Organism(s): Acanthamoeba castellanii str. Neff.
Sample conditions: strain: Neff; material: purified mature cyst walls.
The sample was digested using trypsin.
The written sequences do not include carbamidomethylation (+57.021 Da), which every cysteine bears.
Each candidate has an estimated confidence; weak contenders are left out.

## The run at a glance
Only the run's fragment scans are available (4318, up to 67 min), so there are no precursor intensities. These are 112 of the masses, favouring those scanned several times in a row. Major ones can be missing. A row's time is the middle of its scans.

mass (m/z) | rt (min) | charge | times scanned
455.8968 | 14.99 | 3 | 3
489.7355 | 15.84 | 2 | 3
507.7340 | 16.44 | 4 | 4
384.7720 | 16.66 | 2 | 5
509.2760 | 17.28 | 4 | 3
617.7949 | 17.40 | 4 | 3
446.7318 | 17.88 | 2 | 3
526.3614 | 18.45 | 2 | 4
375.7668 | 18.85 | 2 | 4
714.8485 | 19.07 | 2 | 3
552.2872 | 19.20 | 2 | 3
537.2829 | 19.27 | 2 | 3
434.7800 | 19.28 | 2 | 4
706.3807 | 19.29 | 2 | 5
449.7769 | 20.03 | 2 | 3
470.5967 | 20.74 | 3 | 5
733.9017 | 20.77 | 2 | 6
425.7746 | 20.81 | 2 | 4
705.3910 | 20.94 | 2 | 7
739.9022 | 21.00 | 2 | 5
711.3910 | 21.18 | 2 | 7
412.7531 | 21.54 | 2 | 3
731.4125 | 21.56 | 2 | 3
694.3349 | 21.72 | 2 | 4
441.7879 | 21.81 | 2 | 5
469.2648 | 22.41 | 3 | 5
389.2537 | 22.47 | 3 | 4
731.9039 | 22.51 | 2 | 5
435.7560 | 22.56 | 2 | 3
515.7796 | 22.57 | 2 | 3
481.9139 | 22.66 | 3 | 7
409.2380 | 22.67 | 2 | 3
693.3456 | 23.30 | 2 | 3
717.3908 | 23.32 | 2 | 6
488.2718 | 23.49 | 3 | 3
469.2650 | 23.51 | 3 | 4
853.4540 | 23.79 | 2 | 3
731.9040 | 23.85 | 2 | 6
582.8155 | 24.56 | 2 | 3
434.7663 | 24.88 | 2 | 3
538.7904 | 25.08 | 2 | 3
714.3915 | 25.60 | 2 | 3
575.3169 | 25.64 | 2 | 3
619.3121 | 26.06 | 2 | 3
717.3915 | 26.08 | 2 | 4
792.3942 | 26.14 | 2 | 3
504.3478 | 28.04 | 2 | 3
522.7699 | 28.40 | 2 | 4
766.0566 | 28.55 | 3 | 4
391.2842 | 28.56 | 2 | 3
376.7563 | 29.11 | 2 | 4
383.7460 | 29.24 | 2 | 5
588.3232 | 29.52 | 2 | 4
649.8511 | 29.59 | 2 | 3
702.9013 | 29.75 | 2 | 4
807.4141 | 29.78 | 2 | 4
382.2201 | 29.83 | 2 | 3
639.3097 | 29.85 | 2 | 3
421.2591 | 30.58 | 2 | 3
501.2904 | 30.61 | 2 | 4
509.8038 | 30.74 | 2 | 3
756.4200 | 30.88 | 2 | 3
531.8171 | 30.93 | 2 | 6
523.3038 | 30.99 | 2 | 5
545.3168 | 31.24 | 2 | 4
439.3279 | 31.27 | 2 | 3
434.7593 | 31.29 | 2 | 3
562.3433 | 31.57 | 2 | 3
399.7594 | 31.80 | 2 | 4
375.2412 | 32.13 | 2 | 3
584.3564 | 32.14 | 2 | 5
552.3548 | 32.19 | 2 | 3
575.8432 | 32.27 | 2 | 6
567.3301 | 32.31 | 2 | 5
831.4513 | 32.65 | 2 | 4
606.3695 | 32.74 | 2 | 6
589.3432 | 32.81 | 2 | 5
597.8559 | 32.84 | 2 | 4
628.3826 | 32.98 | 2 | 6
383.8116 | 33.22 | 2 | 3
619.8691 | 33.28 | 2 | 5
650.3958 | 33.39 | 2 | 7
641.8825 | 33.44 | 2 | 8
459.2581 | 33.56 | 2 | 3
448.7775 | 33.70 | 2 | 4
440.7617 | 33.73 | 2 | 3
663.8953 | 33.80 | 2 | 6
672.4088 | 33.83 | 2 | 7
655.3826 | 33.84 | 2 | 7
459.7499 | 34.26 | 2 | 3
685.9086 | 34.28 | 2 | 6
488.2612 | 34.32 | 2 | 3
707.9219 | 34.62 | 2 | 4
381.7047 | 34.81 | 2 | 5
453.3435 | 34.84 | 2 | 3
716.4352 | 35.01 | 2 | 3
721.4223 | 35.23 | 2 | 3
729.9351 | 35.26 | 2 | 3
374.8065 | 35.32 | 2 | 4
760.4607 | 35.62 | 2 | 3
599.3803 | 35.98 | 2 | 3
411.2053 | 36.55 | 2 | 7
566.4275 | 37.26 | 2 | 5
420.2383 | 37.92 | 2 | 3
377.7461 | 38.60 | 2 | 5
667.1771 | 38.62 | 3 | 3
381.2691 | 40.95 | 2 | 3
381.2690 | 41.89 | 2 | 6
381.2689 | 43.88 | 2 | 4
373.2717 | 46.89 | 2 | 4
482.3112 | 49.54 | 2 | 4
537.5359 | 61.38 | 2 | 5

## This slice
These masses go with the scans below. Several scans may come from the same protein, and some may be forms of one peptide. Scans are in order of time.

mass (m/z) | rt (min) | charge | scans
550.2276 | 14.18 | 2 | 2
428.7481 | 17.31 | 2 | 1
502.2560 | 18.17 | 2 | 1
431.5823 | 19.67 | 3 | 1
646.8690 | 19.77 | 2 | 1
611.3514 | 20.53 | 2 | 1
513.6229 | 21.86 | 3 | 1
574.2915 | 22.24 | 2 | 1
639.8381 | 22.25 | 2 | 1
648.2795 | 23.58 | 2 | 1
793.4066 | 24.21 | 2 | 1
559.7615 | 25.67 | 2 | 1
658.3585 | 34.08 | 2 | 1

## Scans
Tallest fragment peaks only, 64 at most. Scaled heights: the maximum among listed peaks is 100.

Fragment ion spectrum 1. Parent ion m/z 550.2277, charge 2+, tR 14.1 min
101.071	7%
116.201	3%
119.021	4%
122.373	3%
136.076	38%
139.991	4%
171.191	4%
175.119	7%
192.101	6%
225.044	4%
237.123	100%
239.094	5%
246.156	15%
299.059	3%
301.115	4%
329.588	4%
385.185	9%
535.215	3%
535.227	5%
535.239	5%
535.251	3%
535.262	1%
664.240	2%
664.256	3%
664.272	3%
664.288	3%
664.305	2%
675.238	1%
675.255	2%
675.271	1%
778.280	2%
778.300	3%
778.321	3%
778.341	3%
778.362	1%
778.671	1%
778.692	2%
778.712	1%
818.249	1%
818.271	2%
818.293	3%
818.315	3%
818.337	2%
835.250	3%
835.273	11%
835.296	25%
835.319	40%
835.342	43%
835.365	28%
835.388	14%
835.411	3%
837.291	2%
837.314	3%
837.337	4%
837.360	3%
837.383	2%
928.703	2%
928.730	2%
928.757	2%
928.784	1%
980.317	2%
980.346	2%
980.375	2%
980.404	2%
Peptide: TYGNECEAR - good
Protein: Kazaltype serine protease inhibitor domain containing protein (ACA1_291590, L8HLQ2)
Fragment assignments: 237.123 [a2], 835.342 [y7], 136.076 [imm. Y], 246.156 [y2], 175.119 [y1], 535.227 [y4], 301.115 [internal GNE], 778.321 [y6], 664.272 [y5], 818.315 [y7-NH3], 980.375 [y8-H2O]

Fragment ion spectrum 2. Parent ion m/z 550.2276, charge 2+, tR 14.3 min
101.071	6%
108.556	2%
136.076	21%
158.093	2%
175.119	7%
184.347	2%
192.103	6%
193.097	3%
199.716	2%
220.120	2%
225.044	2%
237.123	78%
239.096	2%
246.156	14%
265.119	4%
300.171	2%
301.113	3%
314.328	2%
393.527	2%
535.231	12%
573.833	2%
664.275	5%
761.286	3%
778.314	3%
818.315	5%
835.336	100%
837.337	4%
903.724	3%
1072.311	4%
Same precursor as scan 1 and at about the same time. Shared peaks include scan 1's y1, y2, y4, y5, y6 and y7.
Peptide: TYGNECEAR - firm
Protein: Kazaltype serine protease inhibitor domain containing protein (ACA1_291590, L8HLQ2)
Fragment assignments: 835.336 [y7], 237.123 [a2], 136.076 [imm. Y], 246.156 [y2], 535.231 [y4], 175.119 [y1], 664.275 [y5], 818.315 [y7-NH3], 265.119 [b2], 778.314 [y6], 761.286 [y6-NH3], 301.113 [internal GNE], 158.093 [y1-NH3]

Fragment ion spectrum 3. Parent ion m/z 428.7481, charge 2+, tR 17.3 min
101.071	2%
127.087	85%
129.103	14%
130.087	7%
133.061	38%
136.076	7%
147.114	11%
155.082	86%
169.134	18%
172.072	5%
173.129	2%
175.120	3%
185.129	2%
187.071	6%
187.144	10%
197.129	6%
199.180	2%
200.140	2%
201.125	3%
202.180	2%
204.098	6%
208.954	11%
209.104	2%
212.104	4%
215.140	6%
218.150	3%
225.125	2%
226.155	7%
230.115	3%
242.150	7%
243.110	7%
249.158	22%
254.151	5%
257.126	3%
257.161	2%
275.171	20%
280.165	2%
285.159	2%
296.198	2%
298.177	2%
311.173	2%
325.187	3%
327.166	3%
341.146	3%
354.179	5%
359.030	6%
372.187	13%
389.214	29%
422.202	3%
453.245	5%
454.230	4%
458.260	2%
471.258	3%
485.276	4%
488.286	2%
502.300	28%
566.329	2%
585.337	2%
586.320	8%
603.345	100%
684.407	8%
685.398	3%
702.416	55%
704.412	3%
Peptide: GPVTLNGAK - firm
Protein: Uncharacterized protein (ACA1_253470, L8HAX9)
Fragment assignments: 603.345 [y6], 155.082 [b2], 127.087 [a2], 702.416 [y7], 389.214 [y4], 502.300 [y5], 275.171 [y3], 169.134 [internal PV-CO], 129.103 [y1-H2O], 372.187 [y4-NH3], 147.114 [y1], 187.144 [internal TL-CO], 586.320 [y6-NH3], 684.407 [y7-H2O], 130.087 [y1-NH3], 243.110 [internal NGA], 226.155 [a3], 215.140 [internal TL], 197.129 [internal PV], 172.072 [internal NG], 254.151 [b3], 485.276 [y5-NH3], 201.125 [y2-NH3], 218.150 [y2], 585.337 [y6-H2O], 280.165 [internal PVT-H2O], 257.161 [y3-H2O], 285.159 [internal LNG], 200.140 [y2-H2O], 298.177 [internal PVT]

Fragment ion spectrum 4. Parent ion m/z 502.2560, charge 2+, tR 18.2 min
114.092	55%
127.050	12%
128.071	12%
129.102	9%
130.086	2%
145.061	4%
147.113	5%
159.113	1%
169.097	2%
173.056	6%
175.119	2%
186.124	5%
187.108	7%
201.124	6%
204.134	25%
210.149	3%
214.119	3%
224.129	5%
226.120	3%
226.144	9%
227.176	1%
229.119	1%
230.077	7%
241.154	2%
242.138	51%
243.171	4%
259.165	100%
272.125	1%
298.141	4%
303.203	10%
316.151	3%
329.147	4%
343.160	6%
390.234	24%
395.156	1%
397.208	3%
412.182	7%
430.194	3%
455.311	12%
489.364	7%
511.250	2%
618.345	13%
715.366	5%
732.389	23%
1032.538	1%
Peptide: GDVNDISVGK - firm
Protein: GAMMA CA3 (GAMMA CARBONIC ANHYDRASE 3), putative (ACA1_260080, L8GFM8)
Fragment assignments: 204.134 [y2], 390.234 [y4], 732.389 [y7], 618.345 [y6], 303.203 [y3], 129.102 [y1-H2O], 187.108 [y2-NH3], 343.160 [internal NDI], 173.056 [b2], 715.366 [y7-NH3], 186.124 [y2-H2O], 147.113 [y1], 298.141 [internal DIS-H2O], 145.061 [a2], 329.147 [internal DVN], 316.151 [internal DIS], 430.194 [internal NDIS], 130.086 [y1-NH3], 272.125 [b3]

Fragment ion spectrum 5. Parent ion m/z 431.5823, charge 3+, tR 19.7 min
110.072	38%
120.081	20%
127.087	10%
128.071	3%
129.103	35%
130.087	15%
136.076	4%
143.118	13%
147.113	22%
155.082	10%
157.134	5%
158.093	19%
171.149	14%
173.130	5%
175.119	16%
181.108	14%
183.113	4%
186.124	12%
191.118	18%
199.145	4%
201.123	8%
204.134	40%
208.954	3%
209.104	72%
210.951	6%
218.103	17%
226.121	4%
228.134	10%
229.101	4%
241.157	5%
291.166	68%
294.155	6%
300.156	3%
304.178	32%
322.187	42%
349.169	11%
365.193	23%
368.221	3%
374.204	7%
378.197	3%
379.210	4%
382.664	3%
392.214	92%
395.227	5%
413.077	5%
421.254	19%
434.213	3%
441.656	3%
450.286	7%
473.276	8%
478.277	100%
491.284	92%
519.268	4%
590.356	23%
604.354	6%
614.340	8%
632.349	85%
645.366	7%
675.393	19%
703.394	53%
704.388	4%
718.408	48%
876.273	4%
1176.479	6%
Peptide: HAIVGPGAVVTSGK - firm
Protein: GAMMA CA3 (GAMMA CARBONIC ANHYDRASE 3), putative (ACA1_260080, L8GFM8)
Fragment assignments: 478.277 [b5], 392.214 [y4], 491.284 [y5], 632.349 [b7], 209.104 [b2], 291.166 [y3], 703.394 [b8], 718.408 [y8], 322.187 [b3], 204.134 [y2], 110.072 [imm. H], 129.103 [y1-H2O], 304.178 [b3-H2O], 590.356 [y6], 147.113 [y1], 421.254 [b4], 675.393 [a8], 130.087 [y1-NH3], 181.108 [a2], 171.149 [internal VV-CO], 186.124 [y2-H2O], 228.134 [internal GAV], 127.087 [internal GP-CO], 155.082 [internal GP], 201.123 [internal VT], 473.276 [y5-H2O], 614.340 [b7-H2O], 374.204 [y4-H2O], 604.354 [a7], 173.130 [internal VT-CO], 226.121 [internal PGA], 183.113 [internal VT-H2O], 199.145 [internal VV]

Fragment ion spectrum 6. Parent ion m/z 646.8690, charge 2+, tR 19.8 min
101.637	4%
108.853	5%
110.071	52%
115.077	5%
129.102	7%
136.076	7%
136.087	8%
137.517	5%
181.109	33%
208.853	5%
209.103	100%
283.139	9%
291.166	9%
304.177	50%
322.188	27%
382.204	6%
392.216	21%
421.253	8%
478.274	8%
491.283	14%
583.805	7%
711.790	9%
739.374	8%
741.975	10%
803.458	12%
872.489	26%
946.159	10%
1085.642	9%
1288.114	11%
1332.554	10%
Same neutral mass as scan 5, in a different charge state and at about the same time. The peaks in common include that scan's b2, b3, b4, b5, y3, y4 and y5.
Peptide: HAIVGPGAVVTSGK - firm
Protein: GAMMA CA3 (GAMMA CARBONIC ANHYDRASE 3), putative (ACA1_260080, L8GFM8)
Fragment assignments: 209.103 [b2], 110.071 [imm. H], 304.177 [b3-H2O], 181.109 [a2], 322.188 [b3], 872.489 [y10], 392.216 [y4], 491.283 [y5], 291.166 [y3], 283.139 [internal GPGA], 478.274 [b5], 421.253 [b4], 129.102 [y1-H2O]

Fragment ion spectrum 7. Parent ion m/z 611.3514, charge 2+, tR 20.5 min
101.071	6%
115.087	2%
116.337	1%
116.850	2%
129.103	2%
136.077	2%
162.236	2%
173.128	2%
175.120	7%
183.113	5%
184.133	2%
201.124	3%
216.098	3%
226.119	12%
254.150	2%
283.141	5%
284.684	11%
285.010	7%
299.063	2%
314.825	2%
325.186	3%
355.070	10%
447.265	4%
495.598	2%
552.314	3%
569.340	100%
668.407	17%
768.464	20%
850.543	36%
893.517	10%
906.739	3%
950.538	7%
Peptide: no confident match

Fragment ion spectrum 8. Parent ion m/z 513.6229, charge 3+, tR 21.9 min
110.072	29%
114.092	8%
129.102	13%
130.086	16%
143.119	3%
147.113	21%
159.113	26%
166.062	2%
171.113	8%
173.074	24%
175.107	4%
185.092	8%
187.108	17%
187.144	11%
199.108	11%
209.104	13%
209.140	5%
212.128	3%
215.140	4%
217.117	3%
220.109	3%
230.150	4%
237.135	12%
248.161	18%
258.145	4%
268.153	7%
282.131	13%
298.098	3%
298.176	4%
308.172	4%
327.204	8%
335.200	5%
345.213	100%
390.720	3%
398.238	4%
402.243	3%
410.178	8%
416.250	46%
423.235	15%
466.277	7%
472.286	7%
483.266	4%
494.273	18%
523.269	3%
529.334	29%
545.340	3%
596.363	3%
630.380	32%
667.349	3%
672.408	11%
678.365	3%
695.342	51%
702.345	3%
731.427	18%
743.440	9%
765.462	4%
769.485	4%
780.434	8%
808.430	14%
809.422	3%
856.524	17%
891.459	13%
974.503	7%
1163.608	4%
Peptide: SVVHASGGLTTLAPTK - firm
Protein: GAMMA CA3 (GAMMA CARBONIC ANHYDRASE 3), putative (ACA1_260080, L8GFM8)
Fragment assignments: 345.213 [y3], 695.342 [b8], 416.250 [y4], 630.380 [y6], 529.334 [y5], 110.072 [imm. H], 159.113 [a2], 147.113 [y1], 248.161 [y2], 731.427 [y7], 494.273 [b5], 187.108 [b2], 130.086 [y1-NH3], 423.235 [b4], 808.430 [b9], 129.102 [y1-H2O], 209.104 [internal HA], 237.135 [internal VH], 187.144 [internal LT-CO], 199.108 [internal PT], 327.204 [y3-H2O], 171.113 [internal GL], 780.434 [a9], 466.277 [a5], 209.140 [internal VH-CO], 398.238 [y4-H2O], 215.140 [internal LT], 230.150 [y2-H2O], 308.172 [internal VHA], 667.349 [a8], 143.119 [internal GL-CO]

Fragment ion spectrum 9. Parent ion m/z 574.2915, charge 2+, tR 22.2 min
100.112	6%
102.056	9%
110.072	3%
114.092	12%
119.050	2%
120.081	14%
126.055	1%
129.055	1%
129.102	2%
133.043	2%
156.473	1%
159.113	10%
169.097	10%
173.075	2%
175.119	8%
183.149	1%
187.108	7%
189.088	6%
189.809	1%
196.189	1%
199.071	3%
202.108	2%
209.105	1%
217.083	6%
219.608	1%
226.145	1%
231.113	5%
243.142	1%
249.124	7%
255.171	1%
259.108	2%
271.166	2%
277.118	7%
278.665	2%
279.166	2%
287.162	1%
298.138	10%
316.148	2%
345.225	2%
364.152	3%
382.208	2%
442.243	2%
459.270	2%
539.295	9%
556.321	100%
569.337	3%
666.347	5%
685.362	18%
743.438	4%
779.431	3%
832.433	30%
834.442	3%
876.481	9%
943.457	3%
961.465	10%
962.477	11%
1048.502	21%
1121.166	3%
Peptide: VSEFEPNGLR - firm
Protein: Kazaltype serine protease inhibitor domain containing protein (ACA1_291590, L8HLQ2)
Fragment assignments: 556.321 [y5], 832.433 [y7], 1048.502 [y9], 685.362 [y6], 120.081 [imm. F], 159.113 [a2], 961.465 [y8], 298.138 [b3-H2O], 169.097 [b2-H2O], 102.056 [imm. E], 539.295 [y5-NH3], 175.119 [y1], 277.118 [internal EF], 187.108 [b2], 249.124 [internal EF-CO], 217.083 [internal SE], 189.088 [internal SE-CO], 943.457 [y8-H2O], 364.152 [internal SEF], 199.071 [internal SE-H2O], 382.208 [internal PNGL], 442.243 [y4-NH3], 345.225 [y3], 259.108 [internal EF-H2O], 316.148 [b3], 278.665 [y5^2+], 459.270 [y4]

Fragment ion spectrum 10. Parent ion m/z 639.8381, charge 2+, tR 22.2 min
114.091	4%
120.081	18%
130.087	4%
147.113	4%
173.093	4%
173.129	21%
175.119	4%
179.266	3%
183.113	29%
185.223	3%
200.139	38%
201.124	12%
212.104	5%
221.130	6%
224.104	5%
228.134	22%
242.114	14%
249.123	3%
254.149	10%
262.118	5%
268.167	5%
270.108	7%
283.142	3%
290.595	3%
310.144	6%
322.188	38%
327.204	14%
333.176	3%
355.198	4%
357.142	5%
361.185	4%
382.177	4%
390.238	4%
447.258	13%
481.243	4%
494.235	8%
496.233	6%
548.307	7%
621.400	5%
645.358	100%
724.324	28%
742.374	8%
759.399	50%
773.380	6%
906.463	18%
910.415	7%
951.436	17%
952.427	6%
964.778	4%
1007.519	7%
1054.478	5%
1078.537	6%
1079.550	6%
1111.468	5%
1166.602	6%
Peptide: ISATFNPTGGSVK - firm
Protein: Uncharacterized protein (ACA1_253470, L8HAX9)
Fragment assignments: 645.358 [y7], 759.399 [y8], 183.113 [b2-H2O], 173.129 [a2], 120.081 [imm. F], 906.463 [y9], 447.258 [y5], 201.124 [b2], 254.149 [b3-H2O], 742.374 [y8-NH3], 548.307 [y6], 1007.519 [y10], 221.130 [internal TF-CO], 212.104 [internal NP], 262.118 [internal FN], 390.238 [y4], 147.113 [y1], 130.087 [y1-NH3], 173.093 [internal AT], 355.198 [b4-H2O], 249.123 [internal TF]

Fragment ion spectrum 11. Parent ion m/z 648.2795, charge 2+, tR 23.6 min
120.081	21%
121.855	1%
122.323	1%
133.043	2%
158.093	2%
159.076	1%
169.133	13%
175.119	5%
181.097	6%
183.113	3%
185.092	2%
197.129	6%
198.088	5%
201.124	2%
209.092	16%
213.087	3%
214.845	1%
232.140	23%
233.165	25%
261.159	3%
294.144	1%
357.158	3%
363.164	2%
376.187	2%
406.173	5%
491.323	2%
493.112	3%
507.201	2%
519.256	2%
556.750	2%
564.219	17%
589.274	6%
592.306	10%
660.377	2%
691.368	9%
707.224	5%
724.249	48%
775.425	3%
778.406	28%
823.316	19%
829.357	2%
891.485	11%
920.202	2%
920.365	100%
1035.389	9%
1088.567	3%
Peptide: IFDPVCGCDGR - firm
Protein: Kazaltype serine protease inhibitor domain containing protein (ACA1_291590, L8HLQ2)
Fragment assignments: 920.365 [y8], 724.249 [y6], 233.165 [a2], 232.140 [y2], 120.081 [imm. F], 823.316 [y7], 564.219 [y5], 169.133 [internal PV-CO], 1035.389 [y9], 197.129 [internal PV], 707.224 [y6-NH3], 175.119 [y1], 357.158 [internal PVC], 261.159 [b2], 213.087 [internal DP], 185.092 [internal DP-CO], 158.093 [y1-NH3], 376.187 [b3], 133.043 [imm. C(cam)], 507.201 [y4]

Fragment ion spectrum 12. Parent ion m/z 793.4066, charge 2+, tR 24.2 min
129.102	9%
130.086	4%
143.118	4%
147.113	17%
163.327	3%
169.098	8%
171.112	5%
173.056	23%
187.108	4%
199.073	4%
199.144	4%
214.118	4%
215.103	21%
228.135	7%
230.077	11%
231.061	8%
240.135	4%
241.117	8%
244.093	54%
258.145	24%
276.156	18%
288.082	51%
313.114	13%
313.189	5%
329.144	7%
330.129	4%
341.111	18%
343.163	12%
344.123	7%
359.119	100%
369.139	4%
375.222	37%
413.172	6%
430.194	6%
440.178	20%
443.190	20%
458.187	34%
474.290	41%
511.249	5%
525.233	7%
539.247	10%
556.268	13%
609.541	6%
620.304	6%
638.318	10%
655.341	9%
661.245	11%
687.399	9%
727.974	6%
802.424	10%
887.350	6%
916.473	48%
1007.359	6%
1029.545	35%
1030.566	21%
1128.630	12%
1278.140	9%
Peptide: VDDGAVLNDNVVVEK - firm
Protein: GAMMA CA3 (GAMMA CARBONIC ANHYDRASE 3), putative (ACA1_260080, L8GFM8)
Fragment assignments: 359.119 [internal DDGA], 244.093 [internal DGA], 288.082 [internal DDG], 916.473 [y8], 474.290 [y4], 375.222 [y3], 1029.545 [y9], 458.187 [b5], 258.145 [y2-H2O], 173.056 [internal DG], 215.103 [b2], 443.190 [internal NDNV], 440.178 [b5-H2O], 276.156 [y2], 147.113 [y1], 343.163 [internal LND], 1128.630 [y10], 230.077 [internal ND], 539.247 [b6-H2O], 802.424 [y7], 687.399 [y6], 129.102 [y1-H2O], 231.061 [internal DD], 228.135 [internal LN], 329.144 [internal DNV], 430.194 [a5], 171.112 [internal AV], 143.118 [internal AV-CO], 330.129 [b3], 187.108 [a2], 199.144 [internal VV], 214.118 [internal NV], 369.139 [b4-H2O], 130.086 [y1-NH3]

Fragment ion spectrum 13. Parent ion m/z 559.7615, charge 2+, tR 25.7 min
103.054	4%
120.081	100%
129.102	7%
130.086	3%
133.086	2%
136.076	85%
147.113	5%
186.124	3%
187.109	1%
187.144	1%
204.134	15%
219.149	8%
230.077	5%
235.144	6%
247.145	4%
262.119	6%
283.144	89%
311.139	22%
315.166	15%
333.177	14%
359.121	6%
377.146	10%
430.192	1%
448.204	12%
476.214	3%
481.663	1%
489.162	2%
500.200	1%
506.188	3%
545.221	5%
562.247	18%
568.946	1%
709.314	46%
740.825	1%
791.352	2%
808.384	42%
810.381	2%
Peptide: FYVFNDEGK - firm
Protein: Uncharacterized protein (ACA1_253470, L8HAX9)
Fragment assignments: 120.081 [imm. F], 283.144 [a2], 136.076 [imm. Y], 709.314 [y6], 808.384 [y7], 311.139 [b2], 562.247 [y5], 204.134 [y2], 315.166 [y3-H2O], 333.177 [y3], 448.204 [y4], 377.146 [internal FND], 219.149 [internal VF-CO], 129.102 [y1-H2O], 262.119 [internal FN], 359.121 [internal NDE], 230.077 [internal ND], 545.221 [y5-NH3], 147.113 [y1], 247.145 [internal VF], 506.188 [internal FNDE], 476.214 [internal VFND], 130.086 [y1-NH3], 186.124 [y2-H2O], 791.352 [y7-NH3], 430.192 [y4-H2O], 187.109 [y2-NH3]

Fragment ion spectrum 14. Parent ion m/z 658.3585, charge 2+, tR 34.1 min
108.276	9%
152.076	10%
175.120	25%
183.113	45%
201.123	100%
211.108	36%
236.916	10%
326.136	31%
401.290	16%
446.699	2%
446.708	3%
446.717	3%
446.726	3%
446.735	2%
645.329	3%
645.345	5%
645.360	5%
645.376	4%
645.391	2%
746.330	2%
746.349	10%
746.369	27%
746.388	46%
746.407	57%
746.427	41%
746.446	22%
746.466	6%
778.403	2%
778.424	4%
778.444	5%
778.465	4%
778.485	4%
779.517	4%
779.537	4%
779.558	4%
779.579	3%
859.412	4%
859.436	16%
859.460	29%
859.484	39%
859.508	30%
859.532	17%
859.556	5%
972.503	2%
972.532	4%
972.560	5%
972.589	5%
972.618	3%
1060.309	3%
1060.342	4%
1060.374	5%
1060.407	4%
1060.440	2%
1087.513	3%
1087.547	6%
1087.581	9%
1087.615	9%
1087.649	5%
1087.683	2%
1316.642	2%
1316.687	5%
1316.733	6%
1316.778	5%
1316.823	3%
Peptide: EVDLLTEDILR - good
Protein: GAMMA CA3 (GAMMA CARBONIC ANHYDRASE 3), putative (ACA1_260080, L8GFM8)
Fragment assignments: 201.123 [a2], 746.407 [y6], 859.484 [y7], 211.108 [b2-H2O], 326.136 [b3-H2O], 175.120 [y1], 401.290 [y3], 1087.615 [y9], 972.560 [y8], 645.360 [y5]

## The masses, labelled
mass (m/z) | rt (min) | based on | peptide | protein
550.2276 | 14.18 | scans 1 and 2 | TYGNECEAR | Kazaltype serine protease inhibitor domain containing protein (L8HLQ2)
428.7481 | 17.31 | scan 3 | GPVTLNGAK | Uncharacterized protein (L8HAX9)
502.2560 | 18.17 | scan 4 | GDVNDISVGK | GAMMA CA3 (GAMMA CARBONIC ANHYDRASE 3), putative (L8GFM8)
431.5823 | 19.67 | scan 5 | HAIVGPGAVVTSGK | GAMMA CA3 (GAMMA CARBONIC ANHYDRASE 3), putative (L8GFM8)
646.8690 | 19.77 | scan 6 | HAIVGPGAVVTSGK | GAMMA CA3 (GAMMA CARBONIC ANHYDRASE 3), putative (L8GFM8)
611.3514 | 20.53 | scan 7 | not assigned | -
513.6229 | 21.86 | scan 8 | SVVHASGGLTTLAPTK | GAMMA CA3 (GAMMA CARBONIC ANHYDRASE 3), putative (L8GFM8)
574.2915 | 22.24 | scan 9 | VSEFEPNGLR | Kazaltype serine protease inhibitor domain containing protein (L8HLQ2)
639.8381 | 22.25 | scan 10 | ISATFNPTGGSVK | Uncharacterized protein (L8HAX9)
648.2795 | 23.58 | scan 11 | IFDPVCGCDGR | Kazaltype serine protease inhibitor domain containing protein (L8HLQ2)
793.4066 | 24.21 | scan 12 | VDDGAVLNDNVVVEK | GAMMA CA3 (GAMMA CARBONIC ANHYDRASE 3), putative (L8GFM8)
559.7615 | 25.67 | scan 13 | FYVFNDEGK | Uncharacterized protein (L8HAX9)
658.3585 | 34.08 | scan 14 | EVDLLTEDILR | GAMMA CA3 (GAMMA CARBONIC ANHYDRASE 3), putative (L8GFM8)

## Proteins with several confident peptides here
- Scans 1, 2, 9 and 11: 3 peptides of Kazaltype serine protease inhibitor domain containing protein (ACA1_291590, L8HLQ2). These scans cover residues 74-93 and 231-240 of its 285 residues.
- Scans 3, 10 and 13: 3 peptides of Uncharacterized protein (ACA1_253470, L8HAX9). These scans cover residues 22-43 and 125-133 of its 259 residues.
- Scans 4, 5, 6, 8, 12 and 14: 5 peptides of GAMMA CA3 (GAMMA CARBONIC ANHYDRASE 3), putative (ACA1_260080, L8GFM8). These scans cover residues 126-135, 143-158, 182-210 and 262-272 of its 282 residues.